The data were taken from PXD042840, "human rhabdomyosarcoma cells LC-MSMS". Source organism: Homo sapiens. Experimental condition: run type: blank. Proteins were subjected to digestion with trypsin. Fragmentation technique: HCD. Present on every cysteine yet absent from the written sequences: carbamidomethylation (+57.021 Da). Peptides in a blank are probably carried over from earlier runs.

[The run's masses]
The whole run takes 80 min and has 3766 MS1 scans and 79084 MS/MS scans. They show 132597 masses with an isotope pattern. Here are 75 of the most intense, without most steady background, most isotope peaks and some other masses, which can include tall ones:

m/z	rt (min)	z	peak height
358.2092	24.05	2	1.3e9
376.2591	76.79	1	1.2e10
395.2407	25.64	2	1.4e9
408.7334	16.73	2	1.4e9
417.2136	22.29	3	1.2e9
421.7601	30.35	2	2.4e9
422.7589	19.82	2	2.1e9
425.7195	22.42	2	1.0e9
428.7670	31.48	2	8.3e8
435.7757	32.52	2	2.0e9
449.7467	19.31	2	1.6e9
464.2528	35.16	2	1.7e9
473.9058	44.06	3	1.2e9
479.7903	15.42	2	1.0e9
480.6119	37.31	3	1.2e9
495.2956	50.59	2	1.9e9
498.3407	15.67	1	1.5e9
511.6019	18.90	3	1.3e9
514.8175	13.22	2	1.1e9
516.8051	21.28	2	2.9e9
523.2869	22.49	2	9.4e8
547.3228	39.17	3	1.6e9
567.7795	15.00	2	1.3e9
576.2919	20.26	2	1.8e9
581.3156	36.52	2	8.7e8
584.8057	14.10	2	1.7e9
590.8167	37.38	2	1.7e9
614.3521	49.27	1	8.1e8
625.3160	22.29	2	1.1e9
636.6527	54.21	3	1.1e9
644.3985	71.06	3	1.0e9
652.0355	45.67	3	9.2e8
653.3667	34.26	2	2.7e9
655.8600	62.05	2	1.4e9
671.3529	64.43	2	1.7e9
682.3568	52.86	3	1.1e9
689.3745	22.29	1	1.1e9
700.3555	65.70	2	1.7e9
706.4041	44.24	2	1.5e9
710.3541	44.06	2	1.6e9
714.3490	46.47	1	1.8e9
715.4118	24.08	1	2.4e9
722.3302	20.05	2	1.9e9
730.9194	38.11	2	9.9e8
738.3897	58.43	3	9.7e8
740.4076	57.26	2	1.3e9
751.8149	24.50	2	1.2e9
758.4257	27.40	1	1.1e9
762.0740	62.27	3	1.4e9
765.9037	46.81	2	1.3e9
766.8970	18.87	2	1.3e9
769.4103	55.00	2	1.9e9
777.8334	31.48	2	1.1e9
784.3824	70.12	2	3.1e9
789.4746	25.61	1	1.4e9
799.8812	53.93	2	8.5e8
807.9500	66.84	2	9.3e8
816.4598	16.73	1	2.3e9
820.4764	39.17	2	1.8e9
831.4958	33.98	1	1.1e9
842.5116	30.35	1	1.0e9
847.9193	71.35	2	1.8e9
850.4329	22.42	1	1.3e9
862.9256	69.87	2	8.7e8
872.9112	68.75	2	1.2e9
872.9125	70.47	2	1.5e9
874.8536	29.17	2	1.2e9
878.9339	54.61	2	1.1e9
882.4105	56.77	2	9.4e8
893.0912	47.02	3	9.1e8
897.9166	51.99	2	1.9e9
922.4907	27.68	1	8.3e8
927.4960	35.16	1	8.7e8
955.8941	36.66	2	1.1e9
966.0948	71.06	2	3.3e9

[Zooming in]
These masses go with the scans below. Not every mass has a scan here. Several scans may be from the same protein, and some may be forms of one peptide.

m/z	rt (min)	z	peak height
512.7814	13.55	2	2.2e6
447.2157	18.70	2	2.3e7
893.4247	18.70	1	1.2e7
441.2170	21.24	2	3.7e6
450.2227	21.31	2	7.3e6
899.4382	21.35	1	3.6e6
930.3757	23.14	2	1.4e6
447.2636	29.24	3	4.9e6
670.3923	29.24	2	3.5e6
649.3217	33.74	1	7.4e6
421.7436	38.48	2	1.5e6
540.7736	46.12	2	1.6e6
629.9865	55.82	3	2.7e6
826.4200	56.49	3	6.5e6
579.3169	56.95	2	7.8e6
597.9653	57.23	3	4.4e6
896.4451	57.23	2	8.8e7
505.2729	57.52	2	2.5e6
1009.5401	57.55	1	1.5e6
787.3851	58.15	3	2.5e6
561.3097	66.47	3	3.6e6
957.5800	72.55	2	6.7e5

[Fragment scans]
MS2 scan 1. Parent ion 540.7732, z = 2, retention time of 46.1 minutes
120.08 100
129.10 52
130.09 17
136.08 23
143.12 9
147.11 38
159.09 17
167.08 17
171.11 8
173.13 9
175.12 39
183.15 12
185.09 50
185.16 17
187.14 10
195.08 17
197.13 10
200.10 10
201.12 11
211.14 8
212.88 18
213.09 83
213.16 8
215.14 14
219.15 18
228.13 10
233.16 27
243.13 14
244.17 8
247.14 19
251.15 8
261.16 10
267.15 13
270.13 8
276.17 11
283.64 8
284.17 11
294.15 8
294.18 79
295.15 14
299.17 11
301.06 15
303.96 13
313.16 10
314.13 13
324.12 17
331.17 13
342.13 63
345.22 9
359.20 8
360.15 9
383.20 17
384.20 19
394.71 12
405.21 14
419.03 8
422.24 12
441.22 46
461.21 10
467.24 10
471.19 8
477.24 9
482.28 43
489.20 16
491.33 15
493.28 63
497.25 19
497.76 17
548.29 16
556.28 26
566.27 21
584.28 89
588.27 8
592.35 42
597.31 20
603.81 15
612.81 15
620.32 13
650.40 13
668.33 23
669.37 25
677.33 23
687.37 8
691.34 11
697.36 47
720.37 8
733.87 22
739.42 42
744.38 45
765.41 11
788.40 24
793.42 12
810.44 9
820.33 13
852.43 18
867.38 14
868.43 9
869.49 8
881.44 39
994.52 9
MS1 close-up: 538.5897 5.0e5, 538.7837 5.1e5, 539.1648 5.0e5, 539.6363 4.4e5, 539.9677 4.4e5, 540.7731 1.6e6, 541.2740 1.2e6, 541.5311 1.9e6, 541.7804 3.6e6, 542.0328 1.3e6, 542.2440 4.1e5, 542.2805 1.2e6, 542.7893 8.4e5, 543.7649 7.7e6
Fragment matches:
147.11,y1 +K
294.18,y2 +F
422.24,y3 +Q
493.28,y4 +A
247.14,y4++
592.35,y5 +V
739.42,y6 +F
213.09,b2 +(+26.02)-EG
342.13,b3 +E
489.20,b4 +F
588.27,b5 +V
129.10,y1-H2O
130.09,y1-NH3
276.17,y2-H2O
405.21,y3-NH3
195.08,b2-H2O
324.12,b3-H2O
471.19,b4-H2O
185.09,a2
314.13,a3
461.21,a4
299.17,internal-VAQ
120.08,Imm-F
Top candidate: (+26.02)-EGEFVAQFK (prob. 85%)

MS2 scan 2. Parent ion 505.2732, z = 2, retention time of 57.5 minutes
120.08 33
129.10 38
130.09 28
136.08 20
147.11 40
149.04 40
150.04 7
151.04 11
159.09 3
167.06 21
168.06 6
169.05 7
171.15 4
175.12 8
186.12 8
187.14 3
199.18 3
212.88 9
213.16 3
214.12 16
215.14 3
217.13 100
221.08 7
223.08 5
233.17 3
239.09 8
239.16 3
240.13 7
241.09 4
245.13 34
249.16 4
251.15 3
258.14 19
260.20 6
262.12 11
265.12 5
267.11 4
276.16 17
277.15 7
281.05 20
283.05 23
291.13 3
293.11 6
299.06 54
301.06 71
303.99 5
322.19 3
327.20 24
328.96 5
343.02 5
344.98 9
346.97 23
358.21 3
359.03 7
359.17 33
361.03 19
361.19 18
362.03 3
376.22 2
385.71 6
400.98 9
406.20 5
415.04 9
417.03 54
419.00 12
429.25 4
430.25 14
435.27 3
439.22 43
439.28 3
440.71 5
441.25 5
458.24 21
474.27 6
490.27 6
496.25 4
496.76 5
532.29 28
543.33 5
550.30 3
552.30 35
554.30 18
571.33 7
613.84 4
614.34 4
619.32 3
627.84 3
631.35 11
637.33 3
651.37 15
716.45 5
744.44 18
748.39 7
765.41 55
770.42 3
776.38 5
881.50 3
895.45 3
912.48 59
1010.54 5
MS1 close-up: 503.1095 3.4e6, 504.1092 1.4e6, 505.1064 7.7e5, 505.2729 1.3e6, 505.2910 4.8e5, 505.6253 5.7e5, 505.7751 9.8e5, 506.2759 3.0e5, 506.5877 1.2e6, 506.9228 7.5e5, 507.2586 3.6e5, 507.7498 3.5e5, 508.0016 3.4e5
Fragment matches:
147.11,y1 +K
276.16,y2 +E
439.22,y3 +Y
552.30,y4 +L
651.37,y5 +V
765.41,y6 +N
912.48,y7 +F
245.13,b2 +PF
359.17,b3 +N
458.24,b4 +V
571.33,b5 +L
129.10,y1-H2O
130.09,y1-NH3
258.14,y2-H2O
748.39,y6-NH3
895.45,y7-NH3
554.30,b5-NH3
217.13,a2
430.25,a4
543.33,a5
496.76,prec-NH3++
186.12,internal-NV-CO
213.16,internal-VL
214.12,internal-NV
249.16,internal-LY-CO
262.12,internal-FN
265.12,internal-YE-CO
277.15,internal-LY
293.11,internal-YE
327.20,internal-NVL
361.19,internal-FNV
376.22,internal-VLY
406.20,internal-LYE
474.27,internal-FNVL
490.27,internal-NVLY
120.08,Imm-F
136.08,Imm-Y
Top candidate: PFNVLYEK (prob. 99%)

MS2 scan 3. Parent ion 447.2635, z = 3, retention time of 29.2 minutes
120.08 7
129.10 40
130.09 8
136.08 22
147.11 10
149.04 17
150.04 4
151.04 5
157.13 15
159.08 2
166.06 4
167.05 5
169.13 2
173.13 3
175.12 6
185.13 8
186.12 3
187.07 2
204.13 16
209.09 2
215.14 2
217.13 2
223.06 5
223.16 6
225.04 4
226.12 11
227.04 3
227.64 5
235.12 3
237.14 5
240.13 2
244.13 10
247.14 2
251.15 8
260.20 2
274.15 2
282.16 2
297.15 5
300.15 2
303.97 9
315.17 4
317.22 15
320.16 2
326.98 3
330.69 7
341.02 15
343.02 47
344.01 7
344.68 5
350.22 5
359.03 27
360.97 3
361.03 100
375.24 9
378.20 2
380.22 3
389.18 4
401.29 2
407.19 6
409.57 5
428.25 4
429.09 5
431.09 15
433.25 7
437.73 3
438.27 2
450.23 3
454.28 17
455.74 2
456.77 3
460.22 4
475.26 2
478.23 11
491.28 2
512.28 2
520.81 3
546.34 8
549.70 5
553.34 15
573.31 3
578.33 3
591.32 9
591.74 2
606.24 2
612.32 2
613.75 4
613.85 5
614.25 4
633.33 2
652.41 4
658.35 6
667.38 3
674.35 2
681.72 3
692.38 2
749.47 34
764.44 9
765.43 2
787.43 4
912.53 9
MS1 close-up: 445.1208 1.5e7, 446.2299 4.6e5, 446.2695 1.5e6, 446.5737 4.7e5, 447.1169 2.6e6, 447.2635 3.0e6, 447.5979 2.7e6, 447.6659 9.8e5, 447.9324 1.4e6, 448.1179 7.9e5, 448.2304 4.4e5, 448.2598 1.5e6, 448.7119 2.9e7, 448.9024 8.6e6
Fragment matches:
147.11,y1 +K
204.13,y2 +G
317.22,y3 +I
454.28,y4 +H
227.64,y4++
553.34,y5 +V
652.41,y6 +V
749.47,y7 +P
375.24,y7++
912.53,y8 +Y
456.77,y8++
520.81,y9++ +K
578.33,y10++ +D
613.85,y11++ +A
409.57,y11+++
185.13,b2 +LA
300.15,b3 +D
428.25,b4 +K
591.32,b5 +Y
344.68,b6++ +P
787.43,b7 +V
512.28,b9++ +VH
129.10,y1-H2O
130.09,y1-NH3
186.12,y2-H2O
573.31,b5-H2O
157.13,a2
315.17,internal-ADK
350.22,internal-VHI
407.19,internal-DKY
433.25,internal-PVVH
478.23,internal-ADKY
546.34,internal-PVVHI
136.08,Imm-Y
Top candidate: LADKYPVVHIGK (prob. 99%)

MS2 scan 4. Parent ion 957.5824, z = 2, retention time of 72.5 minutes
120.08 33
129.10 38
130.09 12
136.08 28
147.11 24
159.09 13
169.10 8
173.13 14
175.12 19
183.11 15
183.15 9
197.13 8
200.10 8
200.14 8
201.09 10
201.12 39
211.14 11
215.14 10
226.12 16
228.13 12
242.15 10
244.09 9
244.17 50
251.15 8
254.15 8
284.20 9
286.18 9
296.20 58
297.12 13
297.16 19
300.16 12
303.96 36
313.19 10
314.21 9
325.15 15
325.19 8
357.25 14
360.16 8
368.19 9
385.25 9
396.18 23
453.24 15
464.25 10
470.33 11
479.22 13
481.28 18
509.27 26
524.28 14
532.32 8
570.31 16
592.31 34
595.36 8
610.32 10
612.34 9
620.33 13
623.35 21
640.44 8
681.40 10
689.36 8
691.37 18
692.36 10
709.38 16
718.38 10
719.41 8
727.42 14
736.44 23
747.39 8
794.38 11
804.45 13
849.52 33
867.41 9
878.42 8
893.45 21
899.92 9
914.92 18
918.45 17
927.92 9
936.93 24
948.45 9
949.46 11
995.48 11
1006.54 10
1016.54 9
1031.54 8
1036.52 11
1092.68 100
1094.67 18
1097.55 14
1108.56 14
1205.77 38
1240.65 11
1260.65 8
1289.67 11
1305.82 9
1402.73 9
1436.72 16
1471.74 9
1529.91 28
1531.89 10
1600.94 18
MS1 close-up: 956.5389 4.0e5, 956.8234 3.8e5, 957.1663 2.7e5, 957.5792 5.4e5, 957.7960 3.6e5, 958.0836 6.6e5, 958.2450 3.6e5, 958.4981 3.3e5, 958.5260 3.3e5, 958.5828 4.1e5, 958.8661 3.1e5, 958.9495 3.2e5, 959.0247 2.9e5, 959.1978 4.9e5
Fragment matches:
147.11,y1 +K
244.17,y2 +P
357.25,y3 +L
470.33,y4 +L
640.44,y6 +AV
1092.68,y10
1205.77,y11 +L
1529.91,y15
1600.94,y16 +A
201.12,b2 +VT
314.21,b3 +I
385.25,b4 +A
610.32,b7 +Q(-17.03)GG
709.38,b8 +V
129.10,y1-H2O
130.09,y1-NH3
183.11,b2-H2O
296.20,b3-H2O
592.31,b7-H2O
691.37,b8-H2O
692.36,b8-NH3
804.45,b9-H2O
1016.54,b11-NH3
173.13,a2
681.40,a8
284.20,internal-AVL
286.18,internal-TIA
297.12,internal-AQ(-17.03)GG
313.19,internal-IQA
325.15,internal-Q(-17.03)GGV
325.19,internal-LPN
453.24,internal-PNIQ
524.28,internal-PNIQA
623.35,internal-PNIQAV
Top candidate: VTIAQ(-17.03)GGVLPNIQAVLLPK (prob. 70%)

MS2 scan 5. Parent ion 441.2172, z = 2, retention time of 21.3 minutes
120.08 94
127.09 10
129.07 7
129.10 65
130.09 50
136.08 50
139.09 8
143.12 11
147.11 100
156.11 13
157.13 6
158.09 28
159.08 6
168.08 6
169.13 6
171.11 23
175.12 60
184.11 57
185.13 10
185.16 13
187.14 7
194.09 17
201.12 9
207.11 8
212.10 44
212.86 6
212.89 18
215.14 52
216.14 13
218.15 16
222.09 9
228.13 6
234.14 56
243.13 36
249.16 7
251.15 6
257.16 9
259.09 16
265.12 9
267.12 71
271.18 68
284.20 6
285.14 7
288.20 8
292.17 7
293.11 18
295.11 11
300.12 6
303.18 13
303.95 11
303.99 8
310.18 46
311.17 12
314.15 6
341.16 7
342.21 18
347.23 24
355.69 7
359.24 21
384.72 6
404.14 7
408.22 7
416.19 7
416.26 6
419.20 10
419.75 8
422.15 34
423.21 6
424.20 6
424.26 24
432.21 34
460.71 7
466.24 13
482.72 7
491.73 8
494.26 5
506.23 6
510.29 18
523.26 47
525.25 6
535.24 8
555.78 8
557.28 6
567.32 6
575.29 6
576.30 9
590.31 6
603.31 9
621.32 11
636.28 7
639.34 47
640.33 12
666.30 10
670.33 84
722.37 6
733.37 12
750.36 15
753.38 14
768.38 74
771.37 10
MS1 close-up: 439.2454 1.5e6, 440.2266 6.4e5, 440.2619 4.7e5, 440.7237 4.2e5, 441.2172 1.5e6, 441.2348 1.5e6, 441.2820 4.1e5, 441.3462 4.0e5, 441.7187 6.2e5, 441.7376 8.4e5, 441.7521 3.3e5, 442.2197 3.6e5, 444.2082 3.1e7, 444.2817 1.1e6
Fragment matches:
175.12,y1 +R
303.18,y3 +GA
466.24,y4 +Y
523.26,y5 +G
670.33,y6 +F
212.10,b2 +QT(-18.01)
416.19,b4 +FG
636.28,b6 +YG
158.09,y1-NH3
506.23,y5-NH3
194.09,b2-H2O
341.16,b3-H2O
184.11,a2
432.21,prec-H2O++
120.08,Imm-F
136.08,Imm-Y
Top candidate: QT(-18.01)FGYGAR (prob. 90%)

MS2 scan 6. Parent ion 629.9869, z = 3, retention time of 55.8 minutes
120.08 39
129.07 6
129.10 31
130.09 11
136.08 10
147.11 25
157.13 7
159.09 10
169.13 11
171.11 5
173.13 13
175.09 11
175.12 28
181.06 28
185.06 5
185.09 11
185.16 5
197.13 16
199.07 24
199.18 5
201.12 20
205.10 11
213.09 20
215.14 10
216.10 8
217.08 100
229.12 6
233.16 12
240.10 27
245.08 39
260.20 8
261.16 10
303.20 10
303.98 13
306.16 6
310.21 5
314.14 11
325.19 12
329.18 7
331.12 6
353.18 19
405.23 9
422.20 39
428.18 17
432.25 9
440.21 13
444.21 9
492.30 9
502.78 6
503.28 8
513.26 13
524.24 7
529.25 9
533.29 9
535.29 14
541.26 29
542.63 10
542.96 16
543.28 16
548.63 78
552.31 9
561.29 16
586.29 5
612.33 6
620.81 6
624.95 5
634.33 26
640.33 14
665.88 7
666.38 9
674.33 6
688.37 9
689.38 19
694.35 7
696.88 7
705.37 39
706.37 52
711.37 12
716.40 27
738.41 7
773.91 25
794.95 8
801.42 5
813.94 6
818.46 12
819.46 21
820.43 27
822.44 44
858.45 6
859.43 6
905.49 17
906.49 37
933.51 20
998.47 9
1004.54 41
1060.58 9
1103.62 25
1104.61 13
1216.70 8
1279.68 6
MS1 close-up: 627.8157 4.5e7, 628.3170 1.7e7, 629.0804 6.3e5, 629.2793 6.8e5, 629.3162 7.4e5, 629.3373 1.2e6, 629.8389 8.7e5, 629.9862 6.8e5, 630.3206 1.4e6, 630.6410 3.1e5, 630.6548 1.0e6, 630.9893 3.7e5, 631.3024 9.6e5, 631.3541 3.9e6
Fragment matches:
147.11,y1 +K
303.20,y3 +GV
432.25,y4 +E
561.29,y5 +E
689.38,y6 +K
820.43,y7 +M
933.51,y8 +L
1004.54,y9 +A
502.78,y9++
1103.62,y10 +V
552.31,y10++
1216.70,y11 +L
665.88,y12++ +N
716.40,y13++ +T
773.91,y14++ +D
822.44,y15++ +P
548.63,y15+++
245.08,b2 +DE
129.10,y1-H2O
130.09,y1-NH3
543.28,y5-H2O
813.94,y15-NH3++
217.08,a2
314.14,a3
329.18,internal-TNL
331.12,internal-DTN
428.18,internal-PDTN
444.21,internal-DTNL
541.26,internal-PDTNL
640.33,internal-PDTNLV
666.38,y12++ M+1
Top candidate: DEPDTNLVALMKEEGVK (prob. 99%)

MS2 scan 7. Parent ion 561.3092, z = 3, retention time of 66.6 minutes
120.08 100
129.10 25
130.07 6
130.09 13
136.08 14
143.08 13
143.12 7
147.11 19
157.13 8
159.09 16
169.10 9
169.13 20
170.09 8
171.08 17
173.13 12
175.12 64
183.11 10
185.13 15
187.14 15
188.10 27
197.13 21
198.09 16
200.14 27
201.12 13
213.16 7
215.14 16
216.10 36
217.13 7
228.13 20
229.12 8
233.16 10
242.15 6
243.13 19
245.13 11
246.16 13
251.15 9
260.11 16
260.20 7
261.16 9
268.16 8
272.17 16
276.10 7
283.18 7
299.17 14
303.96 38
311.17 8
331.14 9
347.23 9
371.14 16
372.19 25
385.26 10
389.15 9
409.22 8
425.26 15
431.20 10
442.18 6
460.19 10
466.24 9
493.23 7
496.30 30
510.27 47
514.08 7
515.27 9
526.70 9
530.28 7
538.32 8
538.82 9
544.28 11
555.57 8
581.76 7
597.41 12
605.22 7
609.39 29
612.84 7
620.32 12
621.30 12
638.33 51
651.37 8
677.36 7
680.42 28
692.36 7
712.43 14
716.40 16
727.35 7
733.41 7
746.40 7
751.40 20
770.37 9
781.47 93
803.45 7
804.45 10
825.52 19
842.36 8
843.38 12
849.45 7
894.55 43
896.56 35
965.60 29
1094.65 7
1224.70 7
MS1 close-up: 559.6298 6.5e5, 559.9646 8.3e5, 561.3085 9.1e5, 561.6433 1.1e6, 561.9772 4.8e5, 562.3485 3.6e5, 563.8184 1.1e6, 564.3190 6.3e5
Fragment matches:
175.12,y1 +R
425.26,y3 +HL
496.30,y4 +A
609.39,y5 +L
680.42,y6 +A
781.47,y7 +T
894.55,y8 +I
965.60,y9 +A
1224.70,y11 +MQ
612.84,y11++
677.36,y12++ +E
216.10,b2 +NT
538.32,y10-H2O++
538.82,y10-NH3++
198.09,b2-H2O
311.17,b3-H2O
188.10,a2
331.14,internal-MQA
371.14,internal-EMQ-H2O
389.15,internal-EMQ
460.19,internal-EMQA
Top candidate: NTIEMQAITALAHLR (prob. 99%)

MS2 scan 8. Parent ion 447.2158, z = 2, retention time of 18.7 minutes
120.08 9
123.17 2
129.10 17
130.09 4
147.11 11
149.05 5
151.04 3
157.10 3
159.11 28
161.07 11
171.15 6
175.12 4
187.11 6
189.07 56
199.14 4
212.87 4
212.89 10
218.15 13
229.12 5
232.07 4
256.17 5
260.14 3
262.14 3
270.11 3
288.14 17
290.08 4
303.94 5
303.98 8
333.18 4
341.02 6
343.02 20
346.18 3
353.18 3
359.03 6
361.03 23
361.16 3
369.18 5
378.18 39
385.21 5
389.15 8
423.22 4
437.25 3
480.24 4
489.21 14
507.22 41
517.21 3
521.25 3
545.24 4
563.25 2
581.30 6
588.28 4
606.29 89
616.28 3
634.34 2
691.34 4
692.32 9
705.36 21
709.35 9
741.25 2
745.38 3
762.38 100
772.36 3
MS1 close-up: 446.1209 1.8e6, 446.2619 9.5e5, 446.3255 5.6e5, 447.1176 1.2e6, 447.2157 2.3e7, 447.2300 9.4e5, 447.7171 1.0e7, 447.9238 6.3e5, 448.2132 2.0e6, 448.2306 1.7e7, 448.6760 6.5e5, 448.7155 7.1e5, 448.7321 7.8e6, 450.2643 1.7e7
Fragment matches:
147.11,y1 +K
218.15,y2 +A
378.18,y3 +C
507.22,y4 +E
606.29,y5 +V
705.36,y6 +V
353.18,y6++
762.38,y7 +G
189.07,b2 +MG
288.14,b3 +V
129.10,y1-H2O
130.09,y1-NH3
361.16,y3-NH3
489.21,y4-H2O
588.28,y5-H2O
161.07,a2
260.14,a3
157.10,internal-GV
171.15,internal-VV-CO
199.14,internal-VV
229.12,internal-VE
232.07,internal-CA
256.17,internal-GVV
290.08,internal-EC
385.21,internal-GVVE
389.15,internal-VEC
Top candidate: MGVVECAK (prob. 99%)

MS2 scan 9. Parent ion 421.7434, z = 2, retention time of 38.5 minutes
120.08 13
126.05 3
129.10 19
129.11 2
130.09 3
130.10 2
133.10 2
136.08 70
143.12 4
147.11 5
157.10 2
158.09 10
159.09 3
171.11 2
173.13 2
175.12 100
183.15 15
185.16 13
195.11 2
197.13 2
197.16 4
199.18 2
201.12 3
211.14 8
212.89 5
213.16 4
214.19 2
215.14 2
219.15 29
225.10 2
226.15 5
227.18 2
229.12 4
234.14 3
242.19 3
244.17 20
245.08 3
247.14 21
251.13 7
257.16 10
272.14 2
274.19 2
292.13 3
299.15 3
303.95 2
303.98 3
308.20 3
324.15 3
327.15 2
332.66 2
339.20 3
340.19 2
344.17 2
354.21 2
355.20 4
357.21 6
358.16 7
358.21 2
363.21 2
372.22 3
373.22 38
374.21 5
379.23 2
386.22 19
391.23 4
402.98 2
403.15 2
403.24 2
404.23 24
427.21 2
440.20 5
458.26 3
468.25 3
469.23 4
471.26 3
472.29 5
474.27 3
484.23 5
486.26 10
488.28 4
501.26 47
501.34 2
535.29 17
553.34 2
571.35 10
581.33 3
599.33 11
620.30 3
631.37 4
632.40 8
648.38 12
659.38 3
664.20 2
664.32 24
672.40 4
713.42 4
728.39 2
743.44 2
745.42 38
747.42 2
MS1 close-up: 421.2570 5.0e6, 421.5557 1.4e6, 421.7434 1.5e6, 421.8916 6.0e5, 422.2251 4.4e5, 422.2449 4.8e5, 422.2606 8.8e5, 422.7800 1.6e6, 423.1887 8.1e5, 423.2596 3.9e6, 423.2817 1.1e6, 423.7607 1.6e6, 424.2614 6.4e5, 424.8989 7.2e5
Fragment matches:
147.11,y1 +K
244.17,y2 +P
372.22,y3 +Q
535.29,y4 +Y
648.38,y5 +I
745.42,y6 +P
373.22,y6++
195.11,b2 +PP
308.20,b3 +I
471.26,b4 +Y
129.10,y1-H2O
130.09,y1-NH3
226.15,y2-H2O
354.21,y3-H2O
355.20,y3-NH3
728.39,y6-NH3
374.21,internal-PIY
136.08,Imm-Y
Top candidate: PPIYQPK (prob. 99%)

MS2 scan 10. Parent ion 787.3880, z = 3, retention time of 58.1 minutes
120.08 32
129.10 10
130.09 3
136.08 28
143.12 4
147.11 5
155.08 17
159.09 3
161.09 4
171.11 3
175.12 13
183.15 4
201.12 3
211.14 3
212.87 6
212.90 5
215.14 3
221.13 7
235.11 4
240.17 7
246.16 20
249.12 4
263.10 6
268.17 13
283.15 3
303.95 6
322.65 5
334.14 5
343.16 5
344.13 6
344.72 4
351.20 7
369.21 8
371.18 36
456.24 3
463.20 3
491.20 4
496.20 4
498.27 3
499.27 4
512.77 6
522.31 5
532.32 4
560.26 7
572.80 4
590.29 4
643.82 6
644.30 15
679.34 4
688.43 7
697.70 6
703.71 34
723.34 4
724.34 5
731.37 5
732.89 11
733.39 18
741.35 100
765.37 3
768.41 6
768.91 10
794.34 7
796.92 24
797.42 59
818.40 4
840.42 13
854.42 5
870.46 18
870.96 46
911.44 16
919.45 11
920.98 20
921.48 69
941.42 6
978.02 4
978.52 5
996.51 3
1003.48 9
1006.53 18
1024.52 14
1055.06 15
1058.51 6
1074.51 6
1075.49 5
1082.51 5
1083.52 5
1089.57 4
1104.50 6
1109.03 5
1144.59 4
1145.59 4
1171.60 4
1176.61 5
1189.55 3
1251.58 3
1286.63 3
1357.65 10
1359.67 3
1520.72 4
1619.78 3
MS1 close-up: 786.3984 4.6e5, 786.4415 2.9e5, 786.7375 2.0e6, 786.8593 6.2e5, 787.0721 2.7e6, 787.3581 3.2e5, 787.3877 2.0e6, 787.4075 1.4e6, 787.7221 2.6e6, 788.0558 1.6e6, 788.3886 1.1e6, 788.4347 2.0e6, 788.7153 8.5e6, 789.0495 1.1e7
Fragment matches:
175.12,y1 +R
246.16,y2 +A
644.30,y6
322.65,y6++
741.35,y7 +P
371.18,y7++
840.42,y8 +V
1003.48,y9 +Y
1074.51,y10 +A
1189.55,y11 +D
201.12,b2 +SI
522.31,b5 +HLA
854.42,b8 +CTA
911.44,b9 +G
1024.52,b10 +I
512.77,b10++
1171.60,b11 +F
1286.63,b12 +D
643.82,b12++
1357.65,b13 +A
679.34,b13++
1520.72,b14 +Y
1619.78,b15 +V
723.34,y7-H2O
765.37,b7-H2O
334.14,internal-FDA
496.20,internal-PPEGD
120.08,Imm-F
136.08,Imm-Y
Top candidate: SIHLACTAGIFDAYVPPEGDAR (prob. 99%)

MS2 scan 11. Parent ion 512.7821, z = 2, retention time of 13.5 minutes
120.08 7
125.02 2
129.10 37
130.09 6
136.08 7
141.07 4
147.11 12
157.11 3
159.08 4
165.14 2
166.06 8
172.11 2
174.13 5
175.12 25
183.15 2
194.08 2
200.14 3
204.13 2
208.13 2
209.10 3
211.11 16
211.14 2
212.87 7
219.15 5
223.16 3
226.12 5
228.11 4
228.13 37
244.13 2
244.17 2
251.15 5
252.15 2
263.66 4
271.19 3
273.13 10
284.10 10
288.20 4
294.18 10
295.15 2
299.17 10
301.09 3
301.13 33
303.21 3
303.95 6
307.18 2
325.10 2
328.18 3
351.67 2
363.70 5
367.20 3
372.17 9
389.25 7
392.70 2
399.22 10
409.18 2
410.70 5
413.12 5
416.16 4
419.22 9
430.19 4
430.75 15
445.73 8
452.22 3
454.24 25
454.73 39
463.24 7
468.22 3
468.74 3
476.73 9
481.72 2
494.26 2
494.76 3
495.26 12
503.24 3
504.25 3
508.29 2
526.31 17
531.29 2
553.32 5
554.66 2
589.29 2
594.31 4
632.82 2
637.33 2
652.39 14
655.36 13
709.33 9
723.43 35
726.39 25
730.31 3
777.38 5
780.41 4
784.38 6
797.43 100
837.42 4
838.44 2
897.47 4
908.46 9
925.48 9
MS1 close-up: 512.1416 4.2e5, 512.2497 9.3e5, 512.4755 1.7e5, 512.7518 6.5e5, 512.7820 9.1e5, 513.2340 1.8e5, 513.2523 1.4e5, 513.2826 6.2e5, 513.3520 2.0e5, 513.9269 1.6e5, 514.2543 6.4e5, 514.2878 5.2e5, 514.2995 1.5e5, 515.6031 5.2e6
Fragment matches:
175.12,y1 +R
288.20,y2 +L
389.25,y3 +T
526.31,y4 +H
263.66,y4++
655.36,y5 +E
328.18,y5++
726.39,y6 +A
363.70,y6++
797.43,y7 +A
399.22,y7++
925.48,y8 +Q
463.24,y8++
228.13,b2 +VQ
299.17,b3 +A
157.11,y1-H2O
508.29,y4-H2O
780.41,y7-NH3
908.46,y8-NH3
454.24,y8-H2O++
454.73,y8-NH3++
211.11,b2-NH3
200.14,a2
409.18,internal-AAEH
Top candidate: VQAAEHTLR (prob. 99%)

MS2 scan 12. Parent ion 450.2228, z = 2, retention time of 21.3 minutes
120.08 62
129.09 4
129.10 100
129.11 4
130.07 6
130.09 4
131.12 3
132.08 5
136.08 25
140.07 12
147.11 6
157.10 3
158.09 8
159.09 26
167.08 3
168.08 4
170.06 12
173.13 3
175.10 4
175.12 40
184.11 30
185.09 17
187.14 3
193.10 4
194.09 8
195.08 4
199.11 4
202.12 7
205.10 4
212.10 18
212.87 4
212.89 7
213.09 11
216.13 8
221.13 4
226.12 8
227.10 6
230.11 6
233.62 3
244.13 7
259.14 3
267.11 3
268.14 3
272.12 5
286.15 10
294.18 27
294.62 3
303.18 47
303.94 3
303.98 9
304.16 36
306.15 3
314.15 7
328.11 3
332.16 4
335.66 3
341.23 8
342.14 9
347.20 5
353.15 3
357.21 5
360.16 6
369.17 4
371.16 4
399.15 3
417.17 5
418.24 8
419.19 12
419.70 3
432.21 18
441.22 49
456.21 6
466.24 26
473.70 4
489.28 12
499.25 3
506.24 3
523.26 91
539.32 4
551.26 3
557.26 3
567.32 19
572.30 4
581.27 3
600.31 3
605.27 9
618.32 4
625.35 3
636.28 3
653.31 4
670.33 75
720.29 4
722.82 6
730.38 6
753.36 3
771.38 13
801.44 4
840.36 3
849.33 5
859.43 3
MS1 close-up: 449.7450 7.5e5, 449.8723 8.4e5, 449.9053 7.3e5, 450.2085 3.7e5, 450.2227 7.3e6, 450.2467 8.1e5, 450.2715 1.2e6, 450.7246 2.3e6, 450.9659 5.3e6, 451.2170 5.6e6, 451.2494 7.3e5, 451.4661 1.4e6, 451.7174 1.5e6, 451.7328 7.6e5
Against scan 5, the neutral mass is about 18.01 Da heavier. The peaks in common include that scan's y1, y3, y4, y5 and y6. Moved by the same mass: that scan's b2 to 230.11.
Fragment matches:
175.12,y1 +R
303.18,y3 +GA
466.24,y4 +Y
233.62,y4++
523.26,y5 +G
670.33,y6 +F
335.66,y6++
771.38,y7 +T
230.11,b2 +QT
158.09,y1-NH3
286.15,y3-NH3
506.24,y5-NH3
653.31,y6-NH3
753.36,y7-H2O
212.10,b2-H2O
213.09,b2-NH3
360.16,b3-NH3
417.17,b4-NH3
636.28,b6-H2O
202.12,a2
441.22,prec-H2O++
205.10,internal-FG
306.15,internal-TFG
120.08,Imm-F
129.11,Imm-R
136.08,Imm-Y
Top candidate: QTFGYGAR (prob. 99%)
Probably co-isolated: RLAPEYEAAATR [z=3] - b3 341.23, y3 347.20, y4 418.24, y5 489.28, b5 567.32, y6 618.32, b6 730.38, b7 859.43

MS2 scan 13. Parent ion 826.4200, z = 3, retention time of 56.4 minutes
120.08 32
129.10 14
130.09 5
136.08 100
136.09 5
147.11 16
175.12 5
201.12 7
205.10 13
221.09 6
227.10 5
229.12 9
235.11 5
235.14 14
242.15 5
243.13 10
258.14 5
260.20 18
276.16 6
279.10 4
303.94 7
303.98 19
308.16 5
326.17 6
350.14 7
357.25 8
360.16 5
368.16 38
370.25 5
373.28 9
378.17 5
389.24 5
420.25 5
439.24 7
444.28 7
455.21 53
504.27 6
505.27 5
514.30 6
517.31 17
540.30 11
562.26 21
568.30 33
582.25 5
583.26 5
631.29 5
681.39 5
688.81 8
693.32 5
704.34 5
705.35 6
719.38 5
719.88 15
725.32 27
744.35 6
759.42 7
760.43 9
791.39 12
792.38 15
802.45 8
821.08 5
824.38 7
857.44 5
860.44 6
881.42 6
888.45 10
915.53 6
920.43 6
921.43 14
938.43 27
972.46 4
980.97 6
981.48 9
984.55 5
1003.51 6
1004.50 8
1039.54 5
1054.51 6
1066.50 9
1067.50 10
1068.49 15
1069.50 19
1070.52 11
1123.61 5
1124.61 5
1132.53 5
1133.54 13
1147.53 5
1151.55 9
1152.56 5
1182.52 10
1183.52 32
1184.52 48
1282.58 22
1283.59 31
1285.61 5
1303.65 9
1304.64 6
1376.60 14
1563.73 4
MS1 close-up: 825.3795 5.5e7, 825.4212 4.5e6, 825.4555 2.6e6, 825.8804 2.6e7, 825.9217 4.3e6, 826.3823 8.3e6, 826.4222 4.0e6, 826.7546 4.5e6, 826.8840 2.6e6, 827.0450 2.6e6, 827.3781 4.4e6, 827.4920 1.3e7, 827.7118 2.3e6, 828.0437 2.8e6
Fragment matches:
147.11,y1 +K
260.20,y2 +L
357.25,y3 +P
444.28,y4 +S
888.45,y7 +CHF
1147.53,y9 +CV
631.29,y10++ +N
1376.60,y11 +N(+0.98)
688.81,y11++
980.97,y17++
1054.51,y18++ +F
370.25,b4
517.31,b5 +F
802.45,b8 +PTS
915.53,b9 +I
129.10,y1-H2O
130.09,y1-NH3
972.46,y17-NH3++
984.55,b10-H2O
120.08,Imm-F
981.48,y17++ M+1
Top candidate: KGIAFPTSISVN(+0.98)NCVCHFSPLK (prob. 80%); or KGIAFPTSISVNN(+0.98)CVCHFSPLK (prob. 20%)
These differ only in where the modification sits.

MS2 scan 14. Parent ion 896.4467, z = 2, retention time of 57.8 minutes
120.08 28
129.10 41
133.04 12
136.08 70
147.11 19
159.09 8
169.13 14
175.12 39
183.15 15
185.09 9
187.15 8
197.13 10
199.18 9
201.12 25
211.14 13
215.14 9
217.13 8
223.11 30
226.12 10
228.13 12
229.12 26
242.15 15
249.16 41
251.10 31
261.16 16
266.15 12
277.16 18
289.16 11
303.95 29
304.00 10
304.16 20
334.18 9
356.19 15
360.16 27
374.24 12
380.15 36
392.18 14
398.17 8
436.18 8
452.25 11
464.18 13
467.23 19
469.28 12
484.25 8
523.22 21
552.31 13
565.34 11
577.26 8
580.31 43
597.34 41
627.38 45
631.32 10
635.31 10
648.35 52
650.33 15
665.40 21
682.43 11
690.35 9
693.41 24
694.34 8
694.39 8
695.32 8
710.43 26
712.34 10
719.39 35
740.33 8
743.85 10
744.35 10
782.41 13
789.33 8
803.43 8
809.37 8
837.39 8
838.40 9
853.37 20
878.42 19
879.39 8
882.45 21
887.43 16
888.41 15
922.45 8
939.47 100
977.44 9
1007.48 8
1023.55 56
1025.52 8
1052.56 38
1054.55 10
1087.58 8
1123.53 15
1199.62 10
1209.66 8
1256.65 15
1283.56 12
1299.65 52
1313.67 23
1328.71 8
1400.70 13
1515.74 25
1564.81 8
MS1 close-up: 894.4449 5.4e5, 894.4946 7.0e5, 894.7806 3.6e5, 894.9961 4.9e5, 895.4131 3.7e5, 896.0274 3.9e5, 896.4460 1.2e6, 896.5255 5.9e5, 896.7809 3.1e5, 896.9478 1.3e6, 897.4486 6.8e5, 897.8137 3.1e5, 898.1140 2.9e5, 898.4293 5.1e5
Fragment matches:
175.12,y1 +R
289.16,y2 +N
648.35,y5 +PYV
719.39,y6 +A
882.45,y7 +Y
939.47,y8 +G
1052.56,y9 +I
1199.62,y10 +F
1256.65,y11 +G
1313.67,y12 +G
1400.70,y13 +S
1515.74,y14 +N(+0.98)
277.16,b2 +YL
392.18,b3 +N(+0.98)
740.33,b7
631.32,y5-NH3
922.45,y8-NH3
249.16,a2
712.34,a7
887.43,prec-H2O++
334.18,internal-IGY
120.08,Imm-F
136.08,Imm-Y
Top candidate: YLN(+0.98)SGGFIGYAPYVNR (prob. 99%)

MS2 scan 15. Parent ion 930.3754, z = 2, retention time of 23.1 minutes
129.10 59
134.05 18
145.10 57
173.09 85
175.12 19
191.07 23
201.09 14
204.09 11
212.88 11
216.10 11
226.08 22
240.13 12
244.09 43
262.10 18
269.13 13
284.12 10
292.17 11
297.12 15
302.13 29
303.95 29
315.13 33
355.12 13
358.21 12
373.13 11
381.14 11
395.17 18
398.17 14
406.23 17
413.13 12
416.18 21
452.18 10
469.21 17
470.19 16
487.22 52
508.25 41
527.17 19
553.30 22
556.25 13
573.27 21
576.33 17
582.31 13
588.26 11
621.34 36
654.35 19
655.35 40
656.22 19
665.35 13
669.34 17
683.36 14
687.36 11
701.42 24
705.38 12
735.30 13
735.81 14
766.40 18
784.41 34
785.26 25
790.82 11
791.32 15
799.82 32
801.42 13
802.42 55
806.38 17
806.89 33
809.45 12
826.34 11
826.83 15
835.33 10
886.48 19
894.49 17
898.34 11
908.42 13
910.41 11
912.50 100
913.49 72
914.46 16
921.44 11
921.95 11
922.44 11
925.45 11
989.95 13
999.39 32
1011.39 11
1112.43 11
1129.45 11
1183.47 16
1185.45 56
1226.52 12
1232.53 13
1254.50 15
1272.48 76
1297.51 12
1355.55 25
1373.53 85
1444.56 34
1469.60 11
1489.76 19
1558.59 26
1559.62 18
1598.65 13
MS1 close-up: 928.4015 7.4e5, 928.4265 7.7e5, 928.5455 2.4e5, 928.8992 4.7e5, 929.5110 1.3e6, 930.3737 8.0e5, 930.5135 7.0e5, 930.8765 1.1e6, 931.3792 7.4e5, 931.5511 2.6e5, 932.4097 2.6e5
Fragment matches:
134.05,y1 +D
191.07,y2 +G
262.10,y3 +A
413.13,y4 +E(+21.98)
527.17,y5 +N
656.22,y6 +E
785.26,y7 +E
898.34,y8 +L
999.39,y9 +T
1185.45,y11 +GE
1272.48,y12 +S
1373.53,y13 +T
1444.56,y14 +A
173.09,b2 +TA
302.13,b3 +E
416.18,b4 +N
487.22,b5 +A
588.26,b6 +T
1598.65,b15
244.09,y3-H2O
284.12,b3-H2O
398.17,b4-H2O
469.21,b5-H2O
470.19,b5-NH3
145.10,a2
297.12,internal-AEN-H2O
315.13,internal-AEN
355.12,internal-EEN-H2O
373.13,internal-EEN
Top candidate: TAENATSGETLEENEAGD + a sodium ion in place of a proton (+21.982 Da) (site open) (prob. 90%)

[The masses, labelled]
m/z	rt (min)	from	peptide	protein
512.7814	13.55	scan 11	VQAAEHTLR	UBA5
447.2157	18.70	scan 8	MGVVECAK	PA2G4
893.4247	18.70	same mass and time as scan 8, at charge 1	MGVVECAK	PA2G4
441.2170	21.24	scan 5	QT(-18.01)FGYGAR	AHSA1
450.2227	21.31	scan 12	QTFGYGAR	AHSA1
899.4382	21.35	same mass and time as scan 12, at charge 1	QTFGYGAR	AHSA1
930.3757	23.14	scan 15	TAENATSGETLEENEAGD, carrying a sodium ion in place of a proton (+21.982 Da) at an undetermined site	PA2G4
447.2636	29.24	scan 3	LADKYPVVHIGK	PLOD2
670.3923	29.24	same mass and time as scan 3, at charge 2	LADKYPVVHIGK	PLOD2
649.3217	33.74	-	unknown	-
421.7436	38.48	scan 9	PPIYQPK	MRPL45
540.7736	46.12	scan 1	(+26.02)-EGEFVAQFK	PA2G4
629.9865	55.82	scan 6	DEPDTNLVALMKEEGVK	AHSA1
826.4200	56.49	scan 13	KGIAFPTSISVN(+0.98)NCVCHFSPLK (site uncertain)	PA2G4
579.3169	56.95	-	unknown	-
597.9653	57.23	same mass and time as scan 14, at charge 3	YLN(+0.98)SGGFIGYAPYVNR	PLOD2
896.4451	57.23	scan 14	YLN(+0.98)SGGFIGYAPYVNR	PLOD2
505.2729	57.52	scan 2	PFNVLYEK	PA2G4
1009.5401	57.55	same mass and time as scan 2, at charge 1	PFNVLYEK	PA2G4
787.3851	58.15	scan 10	SIHLACTAGIFDAYVPPEGDAR	MRPL45
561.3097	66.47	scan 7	NTIEMQAITALAHLR	GTPBP4
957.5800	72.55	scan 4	VTIAQ(-17.03)GGVLPNIQAVLLPK (uncertain)	H2AC7 (or a close relative), if the peptide is right

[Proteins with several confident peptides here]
- Scans 1, 2, 8, 13 and 15: 5 peptides of Proliferation-associated protein 2G4 (PA2G4, Q9UQ80). These scans cover residues 72-93, 291-298, 304-320 and 377-394 of its 394 residues.
- Scans 3 and 14: 2 peptides of Procollagen-lysine,2-oxoglutarate 5-dioxygenase 2 (PLOD2, O00469). These scans cover residues 150-161 and 163-178 of its 737 residues.
- Scans 5, 6 and 12: 2 peptides of Activator of 90 kDa heat shock protein ATPase homolog 1 (AHSA1, O95433). These scans cover residues 126-142 and 329-336 of its 338 residues.
- Scans 9 and 10: 2 peptides of Large ribosomal subunit protein mL45 (MRPL45, Q9BRJ2). These scans cover residues 43-49 and 75-96 of its 306 residues.